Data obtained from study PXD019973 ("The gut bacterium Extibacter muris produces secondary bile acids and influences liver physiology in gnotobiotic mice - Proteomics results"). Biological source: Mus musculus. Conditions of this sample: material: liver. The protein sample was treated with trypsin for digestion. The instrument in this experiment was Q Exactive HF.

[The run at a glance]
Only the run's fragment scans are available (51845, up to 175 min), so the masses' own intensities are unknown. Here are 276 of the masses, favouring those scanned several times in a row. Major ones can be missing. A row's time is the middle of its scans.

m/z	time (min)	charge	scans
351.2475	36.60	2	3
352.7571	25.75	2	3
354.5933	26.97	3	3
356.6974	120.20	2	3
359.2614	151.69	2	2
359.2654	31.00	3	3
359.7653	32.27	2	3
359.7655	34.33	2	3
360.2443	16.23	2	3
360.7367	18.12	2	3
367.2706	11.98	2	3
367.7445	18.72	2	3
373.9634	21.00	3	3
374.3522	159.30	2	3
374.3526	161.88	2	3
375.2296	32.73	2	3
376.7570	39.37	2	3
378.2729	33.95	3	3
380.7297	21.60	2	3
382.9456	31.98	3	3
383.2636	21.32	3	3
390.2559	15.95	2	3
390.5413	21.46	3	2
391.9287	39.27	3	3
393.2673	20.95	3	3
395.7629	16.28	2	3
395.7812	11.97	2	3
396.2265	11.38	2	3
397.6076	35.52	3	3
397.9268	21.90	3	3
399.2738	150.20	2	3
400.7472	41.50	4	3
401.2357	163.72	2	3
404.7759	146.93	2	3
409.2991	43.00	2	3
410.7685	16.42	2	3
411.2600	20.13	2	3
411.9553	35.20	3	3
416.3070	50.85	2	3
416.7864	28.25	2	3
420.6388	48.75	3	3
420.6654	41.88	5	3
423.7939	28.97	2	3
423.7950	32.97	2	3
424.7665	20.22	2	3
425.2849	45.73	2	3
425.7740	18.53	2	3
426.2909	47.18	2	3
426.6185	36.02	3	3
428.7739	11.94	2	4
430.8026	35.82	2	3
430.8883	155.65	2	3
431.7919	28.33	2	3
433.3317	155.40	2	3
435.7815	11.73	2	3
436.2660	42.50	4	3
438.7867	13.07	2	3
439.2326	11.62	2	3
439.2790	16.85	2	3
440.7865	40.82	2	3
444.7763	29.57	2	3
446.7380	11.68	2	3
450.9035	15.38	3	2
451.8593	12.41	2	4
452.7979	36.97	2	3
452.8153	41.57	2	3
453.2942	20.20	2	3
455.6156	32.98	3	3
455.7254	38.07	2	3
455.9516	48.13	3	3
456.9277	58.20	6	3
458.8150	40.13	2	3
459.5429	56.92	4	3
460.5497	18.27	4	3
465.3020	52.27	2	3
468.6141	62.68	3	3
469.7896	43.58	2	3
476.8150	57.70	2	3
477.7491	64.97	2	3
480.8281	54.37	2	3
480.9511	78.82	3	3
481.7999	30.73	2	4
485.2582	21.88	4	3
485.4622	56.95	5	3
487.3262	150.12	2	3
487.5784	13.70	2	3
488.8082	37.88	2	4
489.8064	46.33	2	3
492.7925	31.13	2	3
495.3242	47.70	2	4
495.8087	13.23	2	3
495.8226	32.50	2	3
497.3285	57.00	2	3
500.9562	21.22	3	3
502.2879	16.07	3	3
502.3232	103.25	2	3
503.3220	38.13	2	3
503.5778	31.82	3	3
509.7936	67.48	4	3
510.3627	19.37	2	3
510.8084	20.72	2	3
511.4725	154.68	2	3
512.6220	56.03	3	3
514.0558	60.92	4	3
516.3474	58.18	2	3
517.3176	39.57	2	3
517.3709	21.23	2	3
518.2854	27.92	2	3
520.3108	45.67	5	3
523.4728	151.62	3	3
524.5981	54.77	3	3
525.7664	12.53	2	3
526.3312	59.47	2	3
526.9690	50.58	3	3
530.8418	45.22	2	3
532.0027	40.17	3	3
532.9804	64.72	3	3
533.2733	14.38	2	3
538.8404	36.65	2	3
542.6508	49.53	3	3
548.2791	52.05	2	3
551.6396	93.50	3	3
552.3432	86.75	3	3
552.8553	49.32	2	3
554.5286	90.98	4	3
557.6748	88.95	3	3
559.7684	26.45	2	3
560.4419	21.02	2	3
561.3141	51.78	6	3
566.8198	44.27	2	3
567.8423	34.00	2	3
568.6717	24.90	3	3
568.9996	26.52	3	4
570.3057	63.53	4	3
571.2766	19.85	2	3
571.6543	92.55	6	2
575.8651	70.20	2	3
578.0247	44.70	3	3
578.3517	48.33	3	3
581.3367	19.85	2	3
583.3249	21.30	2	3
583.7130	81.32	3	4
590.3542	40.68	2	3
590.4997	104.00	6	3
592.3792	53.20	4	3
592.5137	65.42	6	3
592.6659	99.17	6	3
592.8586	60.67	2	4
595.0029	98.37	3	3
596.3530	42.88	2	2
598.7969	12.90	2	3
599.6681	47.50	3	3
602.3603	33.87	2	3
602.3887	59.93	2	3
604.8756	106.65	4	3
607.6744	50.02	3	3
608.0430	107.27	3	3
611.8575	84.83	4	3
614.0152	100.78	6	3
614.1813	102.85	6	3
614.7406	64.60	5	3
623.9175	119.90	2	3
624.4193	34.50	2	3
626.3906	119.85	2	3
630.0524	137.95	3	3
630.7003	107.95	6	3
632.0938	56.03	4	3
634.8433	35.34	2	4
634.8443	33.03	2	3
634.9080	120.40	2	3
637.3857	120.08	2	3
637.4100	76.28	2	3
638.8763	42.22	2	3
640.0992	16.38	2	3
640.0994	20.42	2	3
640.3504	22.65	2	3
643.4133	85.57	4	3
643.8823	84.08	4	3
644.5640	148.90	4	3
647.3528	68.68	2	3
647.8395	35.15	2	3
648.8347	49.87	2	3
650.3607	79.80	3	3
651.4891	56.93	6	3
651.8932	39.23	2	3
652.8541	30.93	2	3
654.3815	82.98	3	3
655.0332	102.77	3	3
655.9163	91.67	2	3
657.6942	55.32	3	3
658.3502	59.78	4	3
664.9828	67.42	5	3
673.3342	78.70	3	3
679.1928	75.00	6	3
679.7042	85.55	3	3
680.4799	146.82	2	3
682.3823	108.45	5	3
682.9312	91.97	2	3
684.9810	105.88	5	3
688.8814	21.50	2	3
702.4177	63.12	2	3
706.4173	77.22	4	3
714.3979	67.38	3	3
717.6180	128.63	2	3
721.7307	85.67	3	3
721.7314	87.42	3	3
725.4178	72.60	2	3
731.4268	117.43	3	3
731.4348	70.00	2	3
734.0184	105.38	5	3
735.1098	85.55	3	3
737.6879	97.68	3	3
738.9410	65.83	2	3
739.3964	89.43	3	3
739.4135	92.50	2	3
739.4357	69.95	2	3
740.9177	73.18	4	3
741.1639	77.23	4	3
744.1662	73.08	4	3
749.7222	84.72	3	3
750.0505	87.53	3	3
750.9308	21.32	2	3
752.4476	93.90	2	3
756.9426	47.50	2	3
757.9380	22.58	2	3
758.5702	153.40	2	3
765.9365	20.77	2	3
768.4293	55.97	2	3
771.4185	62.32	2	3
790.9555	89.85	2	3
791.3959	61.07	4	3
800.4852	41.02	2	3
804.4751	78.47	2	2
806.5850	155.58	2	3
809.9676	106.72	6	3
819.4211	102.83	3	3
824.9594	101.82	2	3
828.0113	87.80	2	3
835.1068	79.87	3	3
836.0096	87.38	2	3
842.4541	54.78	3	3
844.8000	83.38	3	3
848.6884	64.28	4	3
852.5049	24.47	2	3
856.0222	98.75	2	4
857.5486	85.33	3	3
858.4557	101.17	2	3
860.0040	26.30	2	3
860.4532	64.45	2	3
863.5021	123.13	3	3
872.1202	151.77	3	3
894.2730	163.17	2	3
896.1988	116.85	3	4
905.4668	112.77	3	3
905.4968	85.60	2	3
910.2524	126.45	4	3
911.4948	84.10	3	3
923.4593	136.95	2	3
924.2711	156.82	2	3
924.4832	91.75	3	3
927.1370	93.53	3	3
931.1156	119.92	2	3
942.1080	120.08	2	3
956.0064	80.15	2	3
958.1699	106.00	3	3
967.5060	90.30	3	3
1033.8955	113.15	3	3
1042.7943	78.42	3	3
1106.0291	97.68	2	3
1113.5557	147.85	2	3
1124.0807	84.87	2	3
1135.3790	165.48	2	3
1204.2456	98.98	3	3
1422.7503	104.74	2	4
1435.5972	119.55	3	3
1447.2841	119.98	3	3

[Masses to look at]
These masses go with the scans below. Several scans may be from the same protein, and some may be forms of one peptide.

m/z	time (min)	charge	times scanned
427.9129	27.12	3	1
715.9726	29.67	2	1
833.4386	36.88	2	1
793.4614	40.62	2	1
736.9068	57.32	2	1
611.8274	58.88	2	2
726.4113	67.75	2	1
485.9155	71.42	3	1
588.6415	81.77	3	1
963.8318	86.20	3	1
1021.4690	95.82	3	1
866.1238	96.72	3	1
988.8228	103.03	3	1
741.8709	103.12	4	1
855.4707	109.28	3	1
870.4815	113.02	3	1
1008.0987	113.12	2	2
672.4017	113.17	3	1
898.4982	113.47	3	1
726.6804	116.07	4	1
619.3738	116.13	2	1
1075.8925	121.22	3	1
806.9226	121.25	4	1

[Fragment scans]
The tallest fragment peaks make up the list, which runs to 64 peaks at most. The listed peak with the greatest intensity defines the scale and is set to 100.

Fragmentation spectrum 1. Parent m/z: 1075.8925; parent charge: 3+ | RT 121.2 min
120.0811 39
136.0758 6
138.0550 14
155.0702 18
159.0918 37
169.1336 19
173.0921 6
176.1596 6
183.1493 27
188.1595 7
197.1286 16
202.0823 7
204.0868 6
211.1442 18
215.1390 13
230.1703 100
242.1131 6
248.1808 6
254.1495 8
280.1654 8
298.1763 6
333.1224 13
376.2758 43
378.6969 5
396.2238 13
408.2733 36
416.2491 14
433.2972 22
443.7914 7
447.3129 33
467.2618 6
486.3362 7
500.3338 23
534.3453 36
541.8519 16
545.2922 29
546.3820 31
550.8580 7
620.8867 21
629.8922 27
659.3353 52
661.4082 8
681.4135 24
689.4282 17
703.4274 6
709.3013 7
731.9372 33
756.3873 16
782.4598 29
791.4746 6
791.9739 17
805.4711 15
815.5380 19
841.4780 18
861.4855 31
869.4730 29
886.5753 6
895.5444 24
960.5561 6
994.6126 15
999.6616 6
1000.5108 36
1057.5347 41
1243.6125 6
Putative peptide: (tmt)-WENPLMGWASTADPLSNMVLTFSAK(tmt) via the M+1 peak
Certainty: very strong
Other contenders: none
Source protein: NADH dehydrogenase [ubiquinone] iron-sulfur protein 4, mitochondrial (Ndufs4, Q9CXZ1)
Explained peaks:
ion	m/z
cleaved tag	230.1703
b3	659.3353
y1	376.2758
b7	1057.5347
imm F	120.0811
imm W	159.0918
y3	534.3453
b6	1000.5108
y2	447.3129
y5	782.4598
b5	869.4730
b2	545.2922
internal PL-CO	183.1493
y6	895.5444
y4	681.4135
internal PL	211.1442
a5	841.4780
internal LT-H2O	197.1286
b4	756.3873
y7	994.6126
b1	416.2491
internal LT	215.1390
internal SNM	333.1224
internal PLS-H2O	280.1654
internal SN	202.0823
b8	1243.6125
internal TA	173.0921
internal PLS	298.1763

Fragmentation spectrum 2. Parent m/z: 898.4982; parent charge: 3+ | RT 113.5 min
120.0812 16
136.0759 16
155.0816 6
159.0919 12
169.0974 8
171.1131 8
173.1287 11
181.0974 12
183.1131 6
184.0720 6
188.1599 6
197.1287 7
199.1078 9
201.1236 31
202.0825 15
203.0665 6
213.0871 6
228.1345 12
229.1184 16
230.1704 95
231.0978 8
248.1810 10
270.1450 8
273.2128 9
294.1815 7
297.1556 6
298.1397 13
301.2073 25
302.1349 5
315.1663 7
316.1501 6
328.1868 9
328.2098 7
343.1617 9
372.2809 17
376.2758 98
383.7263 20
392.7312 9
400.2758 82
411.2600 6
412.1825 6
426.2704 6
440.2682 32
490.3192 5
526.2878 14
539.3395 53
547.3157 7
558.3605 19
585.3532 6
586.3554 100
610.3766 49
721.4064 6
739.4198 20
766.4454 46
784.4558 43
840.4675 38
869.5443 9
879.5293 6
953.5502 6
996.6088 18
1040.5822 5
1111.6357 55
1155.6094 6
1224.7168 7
Putative peptide: (tmt)-AVWPTLVDINSLDSLTEAYK(tmt)
Certainty: very strong
Other contenders: none
Source protein: Peroxisomal acyl-coenzyme A oxidase 1 (Acox1, Q9R0H0)
Explained peaks:
ion	m/z
b3	586.3554
y1	376.2758
cleaved tag	230.1704
b2	400.2758
b8	1111.6357
y2	539.3395
y3	610.3766
b5-H2O	766.4454
b5	784.4558
y5	840.4675
internal SL	201.1236
b1	301.2073
y4	739.4198
a3	558.3605
b7	996.6088
a2	372.2809
internal DI	229.1184
imm Y	136.0759
internal NS	202.0825
internal PTLVD	526.2878
internal SLD-H2O	298.1397
internal PT-H2O	181.0974
internal IN	228.1345
imm W	159.0919
internal SL-CO	173.1287
internal DIN	343.1617
internal PT	199.1078
internal LVD	328.1868
a1	273.2128
internal TE	231.0978
internal PT-CO	171.1131
internal INS	315.1663
b9	1224.7168
internal NS-H2O	184.0720
internal SL-H2O	183.1131
internal TE-H2O	213.0871
b6-H2O	879.5293
internal INS-H2O	297.1556
internal PTLV	411.2600
internal DS	203.0665
y4-H2O	721.4064
internal SLD	316.1501
y8	1155.6094
y6	953.5502
y7	1040.5822
internal TEA	302.1349

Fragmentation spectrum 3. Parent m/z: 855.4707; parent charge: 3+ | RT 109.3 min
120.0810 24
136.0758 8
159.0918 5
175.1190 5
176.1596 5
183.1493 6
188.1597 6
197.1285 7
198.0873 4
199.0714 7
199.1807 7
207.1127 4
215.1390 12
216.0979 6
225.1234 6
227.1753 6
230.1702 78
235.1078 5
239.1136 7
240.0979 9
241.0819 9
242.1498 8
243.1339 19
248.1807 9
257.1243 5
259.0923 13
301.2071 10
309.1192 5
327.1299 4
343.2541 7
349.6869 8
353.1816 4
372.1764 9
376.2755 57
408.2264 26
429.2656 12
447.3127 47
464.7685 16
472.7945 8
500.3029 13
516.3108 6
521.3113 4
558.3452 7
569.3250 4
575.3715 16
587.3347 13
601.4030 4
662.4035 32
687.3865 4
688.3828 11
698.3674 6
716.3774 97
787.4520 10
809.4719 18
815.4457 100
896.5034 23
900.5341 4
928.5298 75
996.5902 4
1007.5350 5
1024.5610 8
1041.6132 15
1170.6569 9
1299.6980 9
Putative peptide: (tmt)-AQASEVLLEELQQSFSQAK(tmt)
Certainty: very strong
Other contenders: none
Source protein: Rab GTPase-binding effector protein 1 (Rabep1, O35551)
Explained peaks:
ion	m/z
b6	815.4457
b5	716.3774
cleaved tag	230.1702
b7	928.5298
y1	376.2755
y2	447.3127
y4	662.4035
imm F	120.0810
y6	896.5034
internal LE	243.1339
y5	809.4719
y3	575.3715
b8	1041.6132
internal EE	259.0923
b3	500.3029
b4	587.3347
b2	429.2656
internal LE-CO	215.1390
a5	688.3828
a6	787.4520
b1	301.2071
b10	1299.6980
b9	1170.6569
internal EE-H2O	241.0819
internal LEE	372.1764
y7	1024.5610
internal LQ	242.1498
y3-NH3	558.3452
internal LL-CO	199.1807
b5-H2O	698.3674
internal QS	216.0979
internal LL	227.1753
internal LE-H2O	225.1234
internal QQ	257.1243
y7-NH3	1007.5350
internal SF	235.1078
internal QS-H2O	198.0873
a7	900.5341
b4-H2O	569.3250
internal SF-CO	207.1127

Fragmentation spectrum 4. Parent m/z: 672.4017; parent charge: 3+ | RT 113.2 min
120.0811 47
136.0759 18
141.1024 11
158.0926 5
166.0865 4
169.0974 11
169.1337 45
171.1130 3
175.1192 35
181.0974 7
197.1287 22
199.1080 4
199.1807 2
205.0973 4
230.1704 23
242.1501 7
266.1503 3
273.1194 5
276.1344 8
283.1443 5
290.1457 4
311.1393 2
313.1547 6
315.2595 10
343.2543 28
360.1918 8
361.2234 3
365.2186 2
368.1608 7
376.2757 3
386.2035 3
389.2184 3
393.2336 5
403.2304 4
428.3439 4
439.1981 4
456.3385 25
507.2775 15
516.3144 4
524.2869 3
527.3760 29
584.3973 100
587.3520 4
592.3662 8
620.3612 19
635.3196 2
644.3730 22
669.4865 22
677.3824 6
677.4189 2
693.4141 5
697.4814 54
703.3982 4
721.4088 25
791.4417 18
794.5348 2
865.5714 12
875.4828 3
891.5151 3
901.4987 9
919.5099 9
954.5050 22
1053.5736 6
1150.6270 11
Putative peptide: (tmt)-LLAGIPAPVYFGALIDR
Certainty: very strong
Other contenders: none
Source protein: Solute carrier organic anion transporter family member 1A1 (Slco1a1, Q9QXZ6)
Explained peaks:
ion	m/z
b4	584.3973
b5	697.4814
imm F	120.0811
internal PV-CO	169.1337
y1	175.1192
b3	527.3760
b1	343.2543
b2	456.3385
cleaved tag	230.1704
a5	669.4865
internal PV	197.1287
y8	954.5050
y6	644.3730
y7	791.4417
imm Y	136.0759
b7	865.5714
internal PA	169.0974
y10	1150.6270
internal PA-CO	141.1024
a1	315.2595
internal FGA	276.1344
internal PVY	360.1918
internal LAG	242.1501
internal YFG	368.1608
y9	1053.5736
internal YF-CO	283.1443
y2-NH3	273.1194
y1-NH3	158.0926
internal FG	205.0973
y3	403.2304
a2	428.3439
internal YFGA	439.1981
y4	516.3144
y2	290.1457
y5	587.3520
internal FGAL	389.2184
internal GI	171.1130
internal PAP	266.1503
y3-NH3	386.2035
internal PAPV	365.2186
internal YF	311.1393
b6	794.5348
internal PVYFGA	635.3196

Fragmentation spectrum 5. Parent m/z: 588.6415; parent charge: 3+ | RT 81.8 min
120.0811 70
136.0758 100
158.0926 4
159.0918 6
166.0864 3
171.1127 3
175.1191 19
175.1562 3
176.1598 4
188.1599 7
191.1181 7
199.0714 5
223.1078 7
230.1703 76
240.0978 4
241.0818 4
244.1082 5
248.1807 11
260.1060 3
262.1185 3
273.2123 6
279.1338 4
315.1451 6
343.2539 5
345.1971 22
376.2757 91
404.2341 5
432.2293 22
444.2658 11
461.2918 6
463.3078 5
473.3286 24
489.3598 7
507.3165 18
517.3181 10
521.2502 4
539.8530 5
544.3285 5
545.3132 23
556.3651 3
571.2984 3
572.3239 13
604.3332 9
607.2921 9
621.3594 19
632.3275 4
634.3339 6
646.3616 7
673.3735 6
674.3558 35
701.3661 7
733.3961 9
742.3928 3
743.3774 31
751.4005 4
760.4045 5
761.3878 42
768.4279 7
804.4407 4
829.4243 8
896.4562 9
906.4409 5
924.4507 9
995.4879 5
Putative peptide: (tmt)-DVQEQMAVLMQSR
Certainty: strong
Other contenders: none
Source protein: Rab GTPase-binding effector protein 1 (Rabep1, O35551)
Explained peaks:
ion	m/z
cleaved tag	230.1703
b1	345.1971
y1	175.1191
b3	572.3239
b2	444.2658
y6	733.3961
b5	829.4243
b4	701.3661
y5	634.3339
a4	673.3735
a3	544.3285
y1-NH3	158.0926
y4	521.2502
y7	804.4407

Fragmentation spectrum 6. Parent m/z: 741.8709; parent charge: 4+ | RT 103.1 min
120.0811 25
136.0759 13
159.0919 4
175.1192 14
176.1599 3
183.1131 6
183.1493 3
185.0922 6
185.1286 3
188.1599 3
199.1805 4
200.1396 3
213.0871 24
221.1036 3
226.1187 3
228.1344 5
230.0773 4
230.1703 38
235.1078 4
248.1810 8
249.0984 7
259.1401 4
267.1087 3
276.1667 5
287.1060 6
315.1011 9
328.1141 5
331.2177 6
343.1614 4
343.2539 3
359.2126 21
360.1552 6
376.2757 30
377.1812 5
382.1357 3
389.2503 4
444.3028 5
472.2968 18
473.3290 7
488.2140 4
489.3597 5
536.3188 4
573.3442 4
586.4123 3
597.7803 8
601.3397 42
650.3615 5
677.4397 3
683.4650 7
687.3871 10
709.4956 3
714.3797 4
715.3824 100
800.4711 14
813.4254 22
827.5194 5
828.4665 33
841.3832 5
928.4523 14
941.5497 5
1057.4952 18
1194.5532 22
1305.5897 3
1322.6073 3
Putative peptide: (tmt)-EIENLILNDPDFQHEDYNFLTR
Certainty: very strong
Other contenders: none
Source protein: Peroxisomal acyl-coenzyme A oxidase 1 (Acox1, Q9R0H0)
Explained peaks:
ion	m/z
b4	715.3824
b3	601.3397
cleaved tag	230.1703
b5	828.4665
imm F	120.0811
internal DP	213.0871
y6	813.4254
y9	1194.5532
b1	359.2126
b2	472.2968
y8	1057.4952
y7	928.4523
y1	175.1192
a5	800.4711
imm Y	136.0759
a4	687.3871
y9++	597.7803
internal HE-H2O	249.0984
internal DP-CO	185.0922
a1	331.2177
internal PDF	360.1552
y5	650.3615
y13++	841.3832
internal NL	228.1344
internal DPD	328.1141
y2	276.1667
a2	444.3028
b6	941.5497
internal ND	230.0773
y3	389.2503
internal LND	343.1614
y2-NH3	259.1401
y4	536.3188
internal PDFQ	488.2140
a3	573.3442
y10	1322.6073
internal HE	267.1087
y10-NH3	1305.5897
internal NL-CO	200.1396
internal HED	382.1357

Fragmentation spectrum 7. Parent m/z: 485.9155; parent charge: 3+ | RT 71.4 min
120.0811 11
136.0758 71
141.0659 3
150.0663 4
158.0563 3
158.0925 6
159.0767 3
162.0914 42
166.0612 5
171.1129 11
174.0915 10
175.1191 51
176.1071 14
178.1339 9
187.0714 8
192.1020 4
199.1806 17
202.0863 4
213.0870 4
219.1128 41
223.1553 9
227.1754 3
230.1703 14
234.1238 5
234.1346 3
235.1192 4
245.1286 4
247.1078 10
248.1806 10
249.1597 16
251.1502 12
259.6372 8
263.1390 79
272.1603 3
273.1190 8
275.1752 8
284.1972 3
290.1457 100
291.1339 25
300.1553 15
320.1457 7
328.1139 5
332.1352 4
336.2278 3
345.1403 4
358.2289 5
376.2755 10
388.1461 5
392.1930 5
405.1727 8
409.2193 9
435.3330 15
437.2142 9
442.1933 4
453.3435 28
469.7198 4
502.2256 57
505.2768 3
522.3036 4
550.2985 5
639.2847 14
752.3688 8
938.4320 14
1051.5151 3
Putative peptide: unassigned

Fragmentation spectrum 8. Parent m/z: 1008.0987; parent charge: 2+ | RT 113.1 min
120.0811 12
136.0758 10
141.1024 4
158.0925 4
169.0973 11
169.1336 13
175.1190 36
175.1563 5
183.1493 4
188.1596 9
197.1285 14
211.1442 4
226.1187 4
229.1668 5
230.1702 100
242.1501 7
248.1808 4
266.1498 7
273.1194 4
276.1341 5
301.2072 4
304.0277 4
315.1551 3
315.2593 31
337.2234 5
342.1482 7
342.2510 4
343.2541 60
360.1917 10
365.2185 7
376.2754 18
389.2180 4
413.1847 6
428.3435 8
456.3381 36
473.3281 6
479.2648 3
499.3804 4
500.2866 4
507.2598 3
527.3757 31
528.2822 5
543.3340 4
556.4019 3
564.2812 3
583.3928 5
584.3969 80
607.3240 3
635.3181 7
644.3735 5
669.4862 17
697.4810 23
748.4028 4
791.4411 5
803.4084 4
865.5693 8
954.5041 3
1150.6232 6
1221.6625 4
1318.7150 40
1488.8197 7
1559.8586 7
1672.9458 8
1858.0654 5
The same neutral mass as scan 4, in a different charge state and at about the same time. Shared peaks include that scan's b4, b5, b7, y1, y6, y7, y8 and y10.
Putative peptide: (tmt)-LLAGIPAPVYFGALIDR
Certainty: very strong
Other contenders: none
Source protein: Solute carrier organic anion transporter family member 1A1 (Slco1a1, Q9QXZ6)
Explained peaks:
ion	m/z
cleaved tag	230.1702
b4	584.3969
b1	343.2541
y12	1318.7150
b2	456.3381
y1	175.1190
a1	315.2593
b3	527.3757
b5	697.4810
a5	669.4862
internal PV	197.1285
internal PV-CO	169.1336
imm F	120.0811
internal PA	169.0973
internal PVY	360.1917
imm Y	136.0758
a2	428.3435
y16	1672.9458
b7	865.5693
internal PAPV	365.2185
y14	1488.8197
y15	1559.8586
internal LAG	242.1501
internal PVYFGA	635.3181
internal PAP	266.1498
y10	1150.6232
internal PAPVY	528.2822
y6	644.3735
internal FGA	276.1341
y7	791.4411
internal PA-CO	141.1024
internal IP-CO	183.1493
internal IP	211.1442
y11	1221.6625
a3	499.3804
y2-NH3	273.1194
y1-NH3	158.0925
internal FGAL	389.2180
a4	556.4019
internal PVYFG	564.2812
y8	954.5041
internal PVYF	507.2598

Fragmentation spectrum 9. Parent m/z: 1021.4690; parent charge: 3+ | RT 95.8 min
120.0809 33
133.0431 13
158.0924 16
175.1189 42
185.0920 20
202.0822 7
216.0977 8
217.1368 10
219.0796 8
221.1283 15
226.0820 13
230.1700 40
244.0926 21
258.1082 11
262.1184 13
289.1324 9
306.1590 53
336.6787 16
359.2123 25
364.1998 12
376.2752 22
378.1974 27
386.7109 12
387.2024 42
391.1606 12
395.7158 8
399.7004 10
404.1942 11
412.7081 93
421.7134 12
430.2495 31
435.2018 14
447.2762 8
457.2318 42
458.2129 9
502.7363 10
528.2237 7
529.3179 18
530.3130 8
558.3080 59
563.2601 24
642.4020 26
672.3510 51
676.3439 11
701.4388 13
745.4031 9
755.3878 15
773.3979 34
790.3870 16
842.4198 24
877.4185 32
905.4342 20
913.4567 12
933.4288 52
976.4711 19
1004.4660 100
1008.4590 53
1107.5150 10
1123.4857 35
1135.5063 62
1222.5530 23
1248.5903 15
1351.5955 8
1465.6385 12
Putative peptide: (tmt)-EAQNTC(cam)AMLTTFNEVDMSNIQEMR
Certainty: very strong
Other contenders: none
Source protein: Dihydrolipoyllysine-residue succinyltransferase component of 2-oxoglutarate dehydrogenase complex, mitochondrial (Dlst, Q9D2G2)
Explained peaks:
ion	m/z
b7	1004.4660
b8	1135.5063
b3	558.3080
y8	1008.4590
y2	306.1590
b6	933.4288
b4	672.3510
y1	175.1189
cleaved tag	230.1700
y9	1123.4857
b5	773.3979
imm F	120.0809
y7	877.4185
b2	430.2495
b1	359.2123
y4	563.2601
y10	1222.5530
internal NE	244.0926
a6	905.4342
a7	976.4711
y1-NH3	158.0924
y6	790.3870
b9	1248.5903
b5-H2O	755.3878
y3	435.2018
imm C(cam)	133.0431
internal NE-H2O	226.0820
internal FN	262.1184
y12	1465.6385
internal FNE	391.1606
y5	676.3439
internal QE	258.1082
a8	1107.5150
y2-NH3	289.1324
a5	745.4031
internal NT	216.0977
a3	530.3130
y11	1351.5955
internal MS	219.0796
internal SN	202.0822

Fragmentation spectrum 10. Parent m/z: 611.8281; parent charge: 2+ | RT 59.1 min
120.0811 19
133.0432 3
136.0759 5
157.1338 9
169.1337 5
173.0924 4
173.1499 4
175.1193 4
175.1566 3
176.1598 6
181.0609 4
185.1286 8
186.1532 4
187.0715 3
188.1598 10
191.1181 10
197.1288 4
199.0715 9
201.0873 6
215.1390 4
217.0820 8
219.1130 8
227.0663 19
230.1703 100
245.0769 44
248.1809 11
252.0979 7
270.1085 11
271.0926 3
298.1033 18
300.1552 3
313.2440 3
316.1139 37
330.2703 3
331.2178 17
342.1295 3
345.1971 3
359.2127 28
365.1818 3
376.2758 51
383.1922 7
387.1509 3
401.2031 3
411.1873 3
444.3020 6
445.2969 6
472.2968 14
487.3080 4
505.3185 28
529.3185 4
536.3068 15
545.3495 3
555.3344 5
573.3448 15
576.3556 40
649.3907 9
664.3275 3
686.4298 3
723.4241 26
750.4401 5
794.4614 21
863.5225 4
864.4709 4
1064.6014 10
Putative peptide: EDAIAFAEK(tmt)
Certainty: very strong
Other contenders: none
Source protein: NADH dehydrogenase [ubiquinone] iron-sulfur protein 4, mitochondrial (Ndufs4, Q9CXZ1)
Explained peaks:
ion	m/z
cleaved tag	230.1703
y1	376.2758
b2	245.0769
y3	576.3556
b3	316.1139
y2	505.3185
y4	723.4241
y5	794.4614
b2-H2O	227.0663
imm F	120.0811
b3-H2O	298.1033
internal AF-CO	191.1181
internal AI-CO	157.1338
internal AI	185.1286
internal AF	219.1130
a2	217.0820
internal AE	201.0873
y2-H2O	487.3080
internal AE-CO	173.0924
internal DA	187.0715
b4-H2O	411.1873
internal DAI	300.1552

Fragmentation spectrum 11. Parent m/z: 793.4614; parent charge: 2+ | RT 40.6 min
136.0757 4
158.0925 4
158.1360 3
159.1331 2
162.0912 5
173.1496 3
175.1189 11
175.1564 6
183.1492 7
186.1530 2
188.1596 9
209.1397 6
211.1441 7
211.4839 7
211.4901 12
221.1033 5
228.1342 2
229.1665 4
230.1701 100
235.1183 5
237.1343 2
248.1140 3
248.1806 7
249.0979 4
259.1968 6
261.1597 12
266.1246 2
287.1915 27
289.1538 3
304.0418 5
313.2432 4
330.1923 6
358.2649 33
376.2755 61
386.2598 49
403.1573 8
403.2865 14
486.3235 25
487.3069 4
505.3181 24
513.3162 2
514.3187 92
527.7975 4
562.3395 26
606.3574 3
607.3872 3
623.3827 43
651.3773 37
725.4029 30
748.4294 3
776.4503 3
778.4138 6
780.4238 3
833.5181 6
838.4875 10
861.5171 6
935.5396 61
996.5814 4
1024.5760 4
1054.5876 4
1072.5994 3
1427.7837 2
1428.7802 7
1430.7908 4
Putative peptide: (tmt)-GVQHPLYGEK(tmt)
Certainty: very strong
Other contenders: none
Source protein: Solute carrier organic anion transporter family member 1A1 (Slco1a1, Q9QXZ6)
Explained peaks:
ion	m/z
cleaved tag	230.1701
b3	514.3187
y1	376.2755
y6	935.5396
b2	386.2598
a4	623.3827
b4	651.3773
a2	358.2649
y4	725.4029
b1	287.1915
y3	562.3395
a3	486.3235
y2	505.3181
y5	838.4875
internal PL	211.1441
internal PL-CO	183.1492
a1	259.1968
a6	833.5181
b6	861.5171
internal HP	235.1183
y7-H2O	1054.5876
b7	1024.5760
y7-H2O++	527.7975
y2-H2O	487.3069
imm Y	136.0757
a7	996.5814
y7	1072.5994
b5	748.4294
internal VQ	228.1342
internal QH	266.1246

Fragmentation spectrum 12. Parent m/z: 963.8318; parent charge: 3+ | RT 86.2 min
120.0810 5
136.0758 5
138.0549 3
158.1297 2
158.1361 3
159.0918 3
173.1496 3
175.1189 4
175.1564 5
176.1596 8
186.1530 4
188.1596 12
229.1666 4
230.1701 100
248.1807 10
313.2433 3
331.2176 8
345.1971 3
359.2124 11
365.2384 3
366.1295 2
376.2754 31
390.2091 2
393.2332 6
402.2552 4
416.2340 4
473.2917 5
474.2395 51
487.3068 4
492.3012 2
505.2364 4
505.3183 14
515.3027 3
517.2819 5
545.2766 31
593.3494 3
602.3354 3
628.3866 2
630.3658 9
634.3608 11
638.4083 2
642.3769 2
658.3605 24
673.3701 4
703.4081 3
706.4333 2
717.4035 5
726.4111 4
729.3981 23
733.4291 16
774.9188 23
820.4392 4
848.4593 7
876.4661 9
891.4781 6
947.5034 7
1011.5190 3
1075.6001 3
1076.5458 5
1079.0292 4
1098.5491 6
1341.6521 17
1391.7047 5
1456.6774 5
Putative peptide: (tmt)-EDAIAFAEK(tmt)N(deam)GWSYDVEEK(tmt)
Certainty: very strong
Other contenders: none
Source protein: NADH dehydrogenase [ubiquinone] iron-sulfur protein 4, mitochondrial (Ndufs4, Q9CXZ1)
Explained peaks:
ion	m/z
cleaved tag	230.1701
b2	474.2395
y1	376.2754
b3	545.2766
b4	658.3605
b5	729.3981
b10++	774.9188
y9	1341.6521
y4	733.4291
y2	505.3183
y3	634.3608
b1	359.2124
b6	876.4661
a4	630.3658
a1	331.2176
b7	947.5034
y5	848.4593
y7	1098.5491
imm Y	136.0758
imm F	120.0810
y10	1456.6774
a3	517.2819
internal K(tmt)N(deam)	473.2917
b8	1076.5458
b9++	717.4035
internal AEK(tmt)N(deam)	673.3701
y2-H2O	487.3068
b15++	1079.0292
imm W	159.0918
internal EK(tmt)N(deam)	602.3354
y6	1011.5190
internal SYD	366.1295

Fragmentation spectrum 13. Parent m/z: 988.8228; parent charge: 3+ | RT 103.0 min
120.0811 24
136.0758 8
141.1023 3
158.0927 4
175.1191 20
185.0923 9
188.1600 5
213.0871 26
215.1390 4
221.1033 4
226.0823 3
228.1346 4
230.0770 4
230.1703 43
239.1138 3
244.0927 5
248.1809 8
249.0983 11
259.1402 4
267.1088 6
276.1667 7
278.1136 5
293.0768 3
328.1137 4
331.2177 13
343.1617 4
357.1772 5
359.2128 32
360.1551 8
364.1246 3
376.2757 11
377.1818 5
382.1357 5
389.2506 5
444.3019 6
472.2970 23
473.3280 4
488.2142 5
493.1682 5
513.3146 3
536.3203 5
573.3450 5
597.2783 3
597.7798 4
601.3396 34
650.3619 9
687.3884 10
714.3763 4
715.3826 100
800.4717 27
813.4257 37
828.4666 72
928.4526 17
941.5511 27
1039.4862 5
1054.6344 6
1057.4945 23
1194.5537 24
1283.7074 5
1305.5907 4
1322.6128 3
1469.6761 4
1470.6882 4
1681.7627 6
Same neutral mass as scan 6, in a different charge state and at about the same time. The peaks in common include that scan's y4, y5, y6, y7, y8, y9, y9++ and y10.
Putative peptide: (tmt)-EIENLILNDPDFQHEDYNFLTR
Certainty: very strong
Other contenders: none
Source protein: Peroxisomal acyl-coenzyme A oxidase 1 (Acox1, Q9R0H0)
Explained peaks:
ion	m/z
b4	715.3826
b5	828.4666
cleaved tag	230.1703
y6	813.4257
b3	601.3396
b1	359.2128
a5	800.4717
b6	941.5511
internal DP	213.0871
imm F	120.0811
y9	1194.5537
y8	1057.4945
b2	472.2970
y1	175.1191
y7	928.4526
a1	331.2177
internal HE-H2O	249.0983
a4	687.3884
internal DP-CO	185.0923
y5	650.3619
internal PDF	360.1551
imm Y	136.0758
y2	276.1667
internal HE	267.1088
a2	444.3019
b7	1054.6344
y13	1681.7627
internal IEN	357.1772
internal YN	278.1136
internal HED	382.1357
y4	536.3203
internal PDFQ	488.2142
a3	573.3450
b9	1283.7074
y3	389.2506
y8-H2O	1039.4862
internal EN	244.0927
y2-NH3	259.1402
internal NL	228.1346
internal ND	230.0770
internal LND	343.1617
y11 13C	1470.6882
y9++	597.7798
y10-NH3	1305.5907
y1-NH3	158.0927
internal DPD	328.1137
internal LT	215.1390
y11	1469.6761
internal HE-CO	239.1138
internal HED-H2O	364.1246
internal EN-H2O	226.0823
y10	1322.6128

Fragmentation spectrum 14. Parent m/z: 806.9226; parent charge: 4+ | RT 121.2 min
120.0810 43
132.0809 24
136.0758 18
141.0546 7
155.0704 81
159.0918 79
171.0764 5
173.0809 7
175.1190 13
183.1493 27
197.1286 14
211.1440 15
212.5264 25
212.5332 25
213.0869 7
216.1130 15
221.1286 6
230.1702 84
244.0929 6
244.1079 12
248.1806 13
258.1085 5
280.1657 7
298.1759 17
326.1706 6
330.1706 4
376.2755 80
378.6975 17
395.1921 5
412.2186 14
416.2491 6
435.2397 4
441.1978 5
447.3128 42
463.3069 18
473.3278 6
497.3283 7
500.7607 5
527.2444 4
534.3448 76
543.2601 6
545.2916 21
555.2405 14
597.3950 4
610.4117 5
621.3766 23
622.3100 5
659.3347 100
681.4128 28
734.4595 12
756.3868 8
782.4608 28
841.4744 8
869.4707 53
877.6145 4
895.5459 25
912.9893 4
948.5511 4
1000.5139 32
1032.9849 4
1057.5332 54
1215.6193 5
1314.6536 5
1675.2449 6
Putative peptide: (tmt)-WENPLMGWASTADPLSNMVLTFSAK(tmt)
Certainty: very strong
Other contenders: none
Source protein: NADH dehydrogenase [ubiquinone] iron-sulfur protein 4, mitochondrial (Ndufs4, Q9CXZ1)
Explained peaks:
ion	m/z
b3	659.3347
cleaved tag	230.1702
y1	376.2755
imm W	159.0918
y3	534.3448
b7	1057.5332
b5	869.4707
imm F	120.0810
y2	447.3128
b6	1000.5139
y4	681.4128
y5	782.4608
internal PL-CO	183.1493
y6	895.5459
b2	545.2916
internal PLS	298.1759
internal GW-CO	216.1130
internal PL	211.1440
internal PLSN	412.2186
internal GW	244.1079
a5	841.4744
b4	756.3868
internal DP	213.0869
internal PLS-H2O	280.1657
b1	416.2491
internal PLSNM	543.2601
internal DPL	326.1706
internal EN	244.0929
b9	1314.6536

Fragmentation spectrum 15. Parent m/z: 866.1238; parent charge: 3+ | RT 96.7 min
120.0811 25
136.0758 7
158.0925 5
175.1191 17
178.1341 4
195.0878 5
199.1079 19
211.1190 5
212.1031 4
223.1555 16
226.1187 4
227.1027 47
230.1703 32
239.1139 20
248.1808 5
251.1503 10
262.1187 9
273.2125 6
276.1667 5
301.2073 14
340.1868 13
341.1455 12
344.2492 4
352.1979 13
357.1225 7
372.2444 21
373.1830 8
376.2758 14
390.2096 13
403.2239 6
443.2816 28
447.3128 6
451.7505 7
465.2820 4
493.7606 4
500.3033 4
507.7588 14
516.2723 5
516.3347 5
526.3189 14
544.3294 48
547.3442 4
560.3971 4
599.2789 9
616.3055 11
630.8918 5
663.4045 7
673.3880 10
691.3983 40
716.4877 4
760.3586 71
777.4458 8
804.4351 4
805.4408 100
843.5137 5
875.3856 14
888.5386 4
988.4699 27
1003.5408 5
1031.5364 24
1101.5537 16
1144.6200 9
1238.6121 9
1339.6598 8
Putative peptide: (tmt)-AAATFNPELITHILDGSPENTR
Certainty: very strong
Other contenders: none
Source protein: Peroxisomal acyl-coenzyme A oxidase 1 (Acox1, Q9R0H0)
Explained peaks:
ion	m/z
b6	805.4408
y7	760.3586
b4	544.3294
internal PE	227.1027
b5	691.3983
cleaved tag	230.1703
b3	443.2816
y9	988.4699
imm F	120.0811
b8	1031.5364
b2	372.2444
internal TH	239.1139
internal PE-CO	199.1079
y1	175.1191
y10	1101.5537
internal HI-CO	223.1555
y8	875.3856
b4-H2O	526.3189
b1	301.2073
internal PEL	340.1868
internal ITH	352.1979
y3	390.2096
internal NPE	341.1455
y5	616.3055
b5-H2O	673.3880
internal HI	251.1503
y5-NH3	599.2789
b9	1144.6200
internal FN	262.1187
y11	1238.6121
a6	777.4458
y12	1339.6598
y3-NH3	373.1830
a5	663.4045
a1	273.2125
y1-NH3	158.0925
y2	276.1667
a4	516.3347
internal TH-CO	211.1190
a8	1003.5408
internal NP	212.1031
internal LITH	465.2820
a2	344.2492

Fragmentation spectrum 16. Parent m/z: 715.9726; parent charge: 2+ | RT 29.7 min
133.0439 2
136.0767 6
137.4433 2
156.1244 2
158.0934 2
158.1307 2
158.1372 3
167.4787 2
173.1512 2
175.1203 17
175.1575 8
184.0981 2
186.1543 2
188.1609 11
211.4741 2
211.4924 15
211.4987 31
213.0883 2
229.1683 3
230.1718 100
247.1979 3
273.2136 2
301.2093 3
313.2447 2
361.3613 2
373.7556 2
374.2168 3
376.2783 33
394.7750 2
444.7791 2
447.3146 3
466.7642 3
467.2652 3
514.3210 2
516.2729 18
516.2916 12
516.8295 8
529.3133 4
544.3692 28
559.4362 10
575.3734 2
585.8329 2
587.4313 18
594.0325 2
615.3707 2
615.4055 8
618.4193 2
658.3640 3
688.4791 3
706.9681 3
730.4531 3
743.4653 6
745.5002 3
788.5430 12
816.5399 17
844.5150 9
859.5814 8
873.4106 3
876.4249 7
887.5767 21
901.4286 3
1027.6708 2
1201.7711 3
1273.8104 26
Putative peptide: (tmt)-K(tmt)TGAAPAK(tmt)
Certainty: strong
Other contenders: none
Source protein: Dihydrolipoyllysine-residue succinyltransferase component of 2-oxoglutarate dehydrogenase complex, mitochondrial (Dlst, Q9D2G2)
Explained peaks:
ion	m/z
cleaved tag	230.1718
y1	376.2783
y3	544.3692
b5	887.5767
b1	587.4313
b4	816.5399
a4	788.5430
a1	559.4362
y7	844.5150
y4	615.4055
a5	859.5814
y6	743.4653
b3	745.5002
p-H2O++	706.9681
y2	447.3146
b2	688.4791

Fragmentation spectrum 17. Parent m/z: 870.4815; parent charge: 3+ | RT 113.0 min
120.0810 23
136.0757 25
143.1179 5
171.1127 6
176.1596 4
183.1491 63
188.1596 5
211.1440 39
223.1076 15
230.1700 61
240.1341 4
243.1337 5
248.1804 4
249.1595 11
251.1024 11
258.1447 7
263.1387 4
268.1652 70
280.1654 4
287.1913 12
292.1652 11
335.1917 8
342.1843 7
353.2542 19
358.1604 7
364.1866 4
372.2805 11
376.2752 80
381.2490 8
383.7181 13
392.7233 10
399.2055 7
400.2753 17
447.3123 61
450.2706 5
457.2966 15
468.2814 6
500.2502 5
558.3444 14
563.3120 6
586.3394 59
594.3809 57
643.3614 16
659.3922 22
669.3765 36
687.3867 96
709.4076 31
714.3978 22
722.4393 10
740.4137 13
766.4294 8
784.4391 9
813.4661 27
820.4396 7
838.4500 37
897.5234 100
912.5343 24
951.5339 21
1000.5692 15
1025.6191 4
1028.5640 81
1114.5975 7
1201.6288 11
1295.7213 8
Putative peptide: (tmt)-GIGETPIMPLGISYIEDFAK(tmt)
Certainty: very strong
Other contenders: none
Source protein: Solute carrier organic anion transporter family member 1A1 (Slco1a1, Q9QXZ6) (or a close relative)
Explained peaks:
ion	m/z
b7	897.5234
b5	687.3867
b8	1028.5640
y1	376.2752
internal PLG	268.1652
internal PI-CO	183.1491
y2	447.3123
cleaved tag	230.1700
b4	586.3394
y3	594.3809
internal PI	211.1440
y5	838.4500
b5-H2O	669.3765
y4	709.4076
imm Y	136.0757
imm F	120.0810
a5	659.3922
y6	951.5339
b2	400.2753
b3	457.2966
a8	1000.5692
internal SY-CO	223.1076
a4	558.3444
b1	287.1913
y8	1201.6288
internal SY	251.1024
a2	372.2805
b6	784.4391
b6-H2O	766.4294
internal PLGI	381.2490
b11	1295.7213
internal PIM	342.1843
y7	1114.5975
y5-H2O	820.4396
internal MPLG	399.2055
internal GIS	258.1447
internal IED	358.1604
internal PLGIS	468.2814
internal IG	171.1127
internal IG-CO	143.1179
internal IE	243.1337
internal GIS-H2O	240.1341
internal ISY	364.1866

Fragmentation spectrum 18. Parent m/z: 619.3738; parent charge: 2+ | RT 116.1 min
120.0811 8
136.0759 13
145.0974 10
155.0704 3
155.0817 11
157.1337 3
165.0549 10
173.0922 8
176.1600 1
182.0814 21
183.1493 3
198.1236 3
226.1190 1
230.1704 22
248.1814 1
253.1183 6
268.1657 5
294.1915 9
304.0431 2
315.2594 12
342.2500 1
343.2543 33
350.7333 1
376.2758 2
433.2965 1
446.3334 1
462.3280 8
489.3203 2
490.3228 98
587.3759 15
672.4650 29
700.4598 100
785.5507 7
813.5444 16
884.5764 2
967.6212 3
Putative peptide: (tmt)-LFPLLATAY
Certainty: very strong
Other contenders: none
Source protein: Peroxisomal acyl-coenzyme A oxidase 1 (Acox1, Q9R0H0)
Explained peaks:
ion	m/z
b4	700.4598
b2	490.3228
b1	343.2543
a4	672.4650
cleaved tag	230.1704
y1	182.0814
b5	813.5444
b3	587.3759
imm Y	136.0759
a1	315.2594
internal AT-H2O	155.0817
internal AT-CO	145.0974
a2	462.3280
imm F	120.0811
internal AT	173.0922
a5	785.5507
y2	253.1183
b7-H2O	967.6212
b6	884.5764

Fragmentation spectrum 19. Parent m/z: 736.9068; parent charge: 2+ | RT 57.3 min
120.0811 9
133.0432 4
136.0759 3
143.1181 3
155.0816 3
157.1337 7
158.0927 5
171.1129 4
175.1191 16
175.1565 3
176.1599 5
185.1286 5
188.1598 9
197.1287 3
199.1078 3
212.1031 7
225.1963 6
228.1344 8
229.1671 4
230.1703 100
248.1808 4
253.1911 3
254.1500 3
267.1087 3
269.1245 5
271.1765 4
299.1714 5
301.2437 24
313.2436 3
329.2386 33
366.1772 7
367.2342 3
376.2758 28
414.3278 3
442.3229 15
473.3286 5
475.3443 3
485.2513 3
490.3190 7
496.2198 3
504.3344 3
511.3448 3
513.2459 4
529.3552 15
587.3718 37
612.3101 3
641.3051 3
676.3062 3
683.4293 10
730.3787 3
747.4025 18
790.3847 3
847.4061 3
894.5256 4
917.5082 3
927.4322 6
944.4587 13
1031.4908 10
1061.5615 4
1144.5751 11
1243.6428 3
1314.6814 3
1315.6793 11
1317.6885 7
Putative peptide: (tmt)-VISPGPNFQER
Certainty: very strong
Other contenders: none
Source protein: Palmdelphin (Palmd, Q9JHU2)
Explained peaks:
ion	m/z
cleaved tag	230.1703
b1	329.2386
a1	301.2437
y1	175.1191
b3	529.3552
b2	442.3229
y8	944.4587
y10	1144.5751
b5	683.4293
y9	1031.4908
imm F	120.0811
internal PGPN	366.1772
y8-NH3	927.4322
y1-NH3	158.0927
internal GPN	269.1245
internal PGPNF	513.2459
b7	894.5256
b3-H2O	511.3448
y7	847.4061
y5-NH3	676.3062
a2	414.3278
y6	790.3847
internal PGPNFQ	641.3051

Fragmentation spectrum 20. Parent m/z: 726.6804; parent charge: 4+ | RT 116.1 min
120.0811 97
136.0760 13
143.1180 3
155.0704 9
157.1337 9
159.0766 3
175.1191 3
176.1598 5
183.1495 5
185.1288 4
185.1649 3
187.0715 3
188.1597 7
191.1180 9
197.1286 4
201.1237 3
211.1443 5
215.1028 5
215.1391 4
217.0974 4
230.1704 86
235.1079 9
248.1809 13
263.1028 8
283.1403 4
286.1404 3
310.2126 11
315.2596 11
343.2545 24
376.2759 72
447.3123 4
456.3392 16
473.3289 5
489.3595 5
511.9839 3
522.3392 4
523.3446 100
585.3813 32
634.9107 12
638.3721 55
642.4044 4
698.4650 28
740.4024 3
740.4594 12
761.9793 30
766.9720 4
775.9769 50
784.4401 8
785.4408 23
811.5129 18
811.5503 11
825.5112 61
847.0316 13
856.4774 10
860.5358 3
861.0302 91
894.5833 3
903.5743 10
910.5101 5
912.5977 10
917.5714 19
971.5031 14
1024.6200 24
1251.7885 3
Putative peptide: (tmt)-ILELLTVTRPNAVALVDAFDFK(tmt)
Certainty: very strong
Other contenders: none
Source protein: Peroxisomal acyl-coenzyme A oxidase 1 (Acox1, Q9R0H0)
Explained peaks:
ion	m/z
y2	523.3446
imm F	120.0811
b14++	861.0302
cleaved tag	230.1704
y1	376.2759
b13++	825.5112
y3	638.3721
b12++	775.9769
b3	585.3813
b4	698.4650
b17++	1024.6200
b1	343.2545
y4	785.4408
b15++	917.5714
b2	456.3392
y6	971.5031
b11++	740.4594
b9++	634.9107
a1	315.2596
b5	811.5503
y5	856.4774
b6	912.5977
internal AL-CO	157.1337
internal FD-CO	235.1079
internal FD	263.1028
internal VD	215.1028
internal LT	215.1391
internal LT-H2O	197.1286
b12-H2O++	766.9720
internal AL	185.1288
internal PNA	283.1403
internal TV	201.1237
internal DA	187.0715
b9-NH3	1251.7885
internal DA-CO	159.0766
internal VDA	286.1404
b6-H2O	894.5833

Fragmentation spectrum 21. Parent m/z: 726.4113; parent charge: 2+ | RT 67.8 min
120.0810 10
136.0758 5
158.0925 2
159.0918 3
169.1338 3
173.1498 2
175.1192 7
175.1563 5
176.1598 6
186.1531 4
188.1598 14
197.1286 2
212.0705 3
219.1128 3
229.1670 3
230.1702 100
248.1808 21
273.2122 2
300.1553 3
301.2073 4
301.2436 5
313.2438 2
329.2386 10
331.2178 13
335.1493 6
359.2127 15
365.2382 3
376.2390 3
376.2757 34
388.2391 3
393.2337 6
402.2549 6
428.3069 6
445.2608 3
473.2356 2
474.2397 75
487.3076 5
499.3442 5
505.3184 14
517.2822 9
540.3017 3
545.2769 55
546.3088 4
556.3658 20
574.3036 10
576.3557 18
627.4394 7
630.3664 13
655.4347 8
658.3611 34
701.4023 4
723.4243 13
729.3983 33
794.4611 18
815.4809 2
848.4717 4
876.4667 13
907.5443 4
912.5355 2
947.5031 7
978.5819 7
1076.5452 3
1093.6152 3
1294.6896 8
Compared with scan 10, this peptide measures about 229.17 Da heavier. The peaks in common include that scan's y1, y2, y3, y4 and y5. Shifted by that mass: scan 10's b2 to 474.2397, b3 to 545.2769.
Putative peptide: (tmt)-EDAIAFAEK(tmt)
Certainty: very strong
Other contenders: none
Source protein: NADH dehydrogenase [ubiquinone] iron-sulfur protein 4, mitochondrial (Ndufs4, Q9CXZ1)
Explained peaks:
ion	m/z
cleaved tag	230.1702
b2	474.2397
b3	545.2769
y1	376.2757
b4	658.3611
b5	729.3983
y5	794.4611
y3	576.3557
b1	359.2127
y2	505.3184
a4	630.3664
a1	331.2178
y4	723.4243
b6	876.4667
imm F	120.0810
a3	517.2822
b7	947.5031
y7	978.5819
y2-H2O	487.3076
y6	907.5443
a6	848.4717
a5	701.4023
internal DAI	300.1553
b8	1076.5452
internal AF	219.1128
y8	1093.6152

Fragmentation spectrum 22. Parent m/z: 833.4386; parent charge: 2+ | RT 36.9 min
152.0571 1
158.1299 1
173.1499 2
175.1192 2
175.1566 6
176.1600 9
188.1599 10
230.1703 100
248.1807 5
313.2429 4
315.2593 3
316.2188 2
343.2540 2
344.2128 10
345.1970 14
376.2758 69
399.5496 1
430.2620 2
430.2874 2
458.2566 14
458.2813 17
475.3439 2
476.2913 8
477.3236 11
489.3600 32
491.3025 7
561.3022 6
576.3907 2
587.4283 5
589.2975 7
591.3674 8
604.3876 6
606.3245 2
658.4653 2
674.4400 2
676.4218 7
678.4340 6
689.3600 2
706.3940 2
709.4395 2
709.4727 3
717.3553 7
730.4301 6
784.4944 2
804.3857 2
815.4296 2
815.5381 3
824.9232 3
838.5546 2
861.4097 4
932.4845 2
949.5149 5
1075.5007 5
Putative peptide: (tmt)-NNMQSGVN(deam)NTK(tmt)
Certainty: very strong
Other contenders: none
Source protein: NADH dehydrogenase [ubiquinone] iron-sulfur protein 4, mitochondrial (Ndufs4, Q9CXZ1)
Explained peaks:
ion	m/z
cleaved tag	230.1703
y1	376.2758
b2	458.2566
y2	477.3236
b1	344.2128
y3	591.3674
b3	589.2975
b4	717.3553
a3	561.3022
b8	1075.5007
y7	949.5149
b6	861.4097
p-NH3++	824.9232
b5	804.3857
a1	316.2188
a2	430.2620
y4	706.3940
y7-NH3	932.4845
y4-NH3	689.3600

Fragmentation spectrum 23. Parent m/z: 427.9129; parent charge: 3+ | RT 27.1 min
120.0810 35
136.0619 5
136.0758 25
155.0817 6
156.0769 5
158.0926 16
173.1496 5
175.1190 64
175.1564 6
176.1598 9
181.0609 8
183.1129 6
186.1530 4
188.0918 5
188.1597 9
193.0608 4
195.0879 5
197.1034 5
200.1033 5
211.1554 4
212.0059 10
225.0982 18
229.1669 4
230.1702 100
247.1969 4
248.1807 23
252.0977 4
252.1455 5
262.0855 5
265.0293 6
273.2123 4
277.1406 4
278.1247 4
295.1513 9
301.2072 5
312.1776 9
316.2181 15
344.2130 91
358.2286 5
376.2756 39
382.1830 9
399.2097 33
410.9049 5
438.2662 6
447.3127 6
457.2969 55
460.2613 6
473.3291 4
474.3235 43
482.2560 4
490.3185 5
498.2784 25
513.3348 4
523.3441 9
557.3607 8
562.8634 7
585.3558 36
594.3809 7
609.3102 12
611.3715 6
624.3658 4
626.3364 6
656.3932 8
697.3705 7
Putative peptide: (tmt)-NLQAQVSHR
Certainty: very strong
Other contenders: none
Source protein: Peroxisomal acyl-coenzyme A oxidase 1 (Acox1, Q9R0H0)
Explained peaks:
ion	m/z
cleaved tag	230.1702
b1	344.2130
y1	175.1190
b2	457.2969
b3	585.3558
y3	399.2097
y4	498.2784
internal SH	225.0982
y1-NH3	158.0926
a1	316.2181
y5-NH3	609.3102
y2	312.1776
y2-NH3	295.1513
y3-NH3	382.1830
a3	557.3607
b4	656.3932
y6	697.3705
y5	626.3364
internal QA	200.1033
internal SH-CO	197.1034

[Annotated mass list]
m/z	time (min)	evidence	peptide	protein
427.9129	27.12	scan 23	(tmt)-NLQAQVSHR	Acox1
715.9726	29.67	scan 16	(tmt)-K(tmt)TGAAPAK(tmt)	Dlst
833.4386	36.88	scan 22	(tmt)-NNMQSGVN(deam)NTK(tmt)	Ndufs4
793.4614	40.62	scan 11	(tmt)-GVQHPLYGEK(tmt)	Slco1a1
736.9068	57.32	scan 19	(tmt)-VISPGPNFQER	Palmd
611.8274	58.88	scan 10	EDAIAFAEK(tmt)	Ndufs4
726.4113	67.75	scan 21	(tmt)-EDAIAFAEK(tmt)	Ndufs4
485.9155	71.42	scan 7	unknown	-
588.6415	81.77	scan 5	(tmt)-DVQEQMAVLMQSR	Rabep1
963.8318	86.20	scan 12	(tmt)-EDAIAFAEK(tmt)N(deam)GWSYDVEEK(tmt)	Ndufs4
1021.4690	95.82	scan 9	(tmt)-EAQNTC(cam)AMLTTFNEVDMSNIQEMR	Dlst
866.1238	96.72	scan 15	(tmt)-AAATFNPELITHILDGSPENTR	Acox1
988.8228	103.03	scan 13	(tmt)-EIENLILNDPDFQHEDYNFLTR	Acox1
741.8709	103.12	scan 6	(tmt)-EIENLILNDPDFQHEDYNFLTR	Acox1
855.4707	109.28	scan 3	(tmt)-AQASEVLLEELQQSFSQAK(tmt)	Rabep1
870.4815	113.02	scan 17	(tmt)-GIGETPIMPLGISYIEDFAK(tmt)	Slco1a1 (or a close relative)
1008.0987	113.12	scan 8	(tmt)-LLAGIPAPVYFGALIDR	Slco1a1
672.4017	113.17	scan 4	(tmt)-LLAGIPAPVYFGALIDR	Slco1a1
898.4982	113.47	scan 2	(tmt)-AVWPTLVDINSLDSLTEAYK(tmt)	Acox1
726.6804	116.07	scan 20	(tmt)-ILELLTVTRPNAVALVDAFDFK(tmt)	Acox1
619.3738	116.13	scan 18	(tmt)-LFPLLATAY	Acox1
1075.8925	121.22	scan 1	(tmt)-WENPLMGWASTADPLSNMVLTFSAK(tmt) via the M+1 peak	Ndufs4
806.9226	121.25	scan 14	(tmt)-WENPLMGWASTADPLSNMVLTFSAK(tmt)	Ndufs4

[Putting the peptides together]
- Scans 1, 10, 12, 14, 21 and 22: 4 peptides of NADH dehydrogenase [ubiquinone] iron-sulfur protein 4, mitochondrial (Ndufs4, Q9CXZ1). These scans cover residues 85-95 and 107-150 of its 175 residues.
- Scans 2, 6, 13, 15, 18, 20 and 23: 6 peptides of Peroxisomal acyl-coenzyme A oxidase 1 (Acox1, Q9R0H0). These scans cover residues 10-31, 35-56, 331-339, 469-488, 501-509 and 592-613 of its 661 residues.
- Scans 3 and 5: 2 peptides of Rab GTPase-binding effector protein 1 (Rabep1, O35551). These scans cover residues 603-621 and 623-635 of its 862 residues.
- Scans 4, 8, 11 and 17: 3 peptides of Solute carrier organic anion transporter family member 1A1 (Slco1a1, Q9QXZ6). These scans cover residues 169-188, 424-433 and 557-573 of its 670 residues. 1 of the peptides could also come from a close relative.
- Scans 9 and 16: 2 peptides of Dihydrolipoyllysine-residue succinyltransferase component of 2-oxoglutarate dehydrogenase complex, mitochondrial (Dlst, Q9D2G2). These scans cover residues 146-153 and 241-264 of its 454 residues.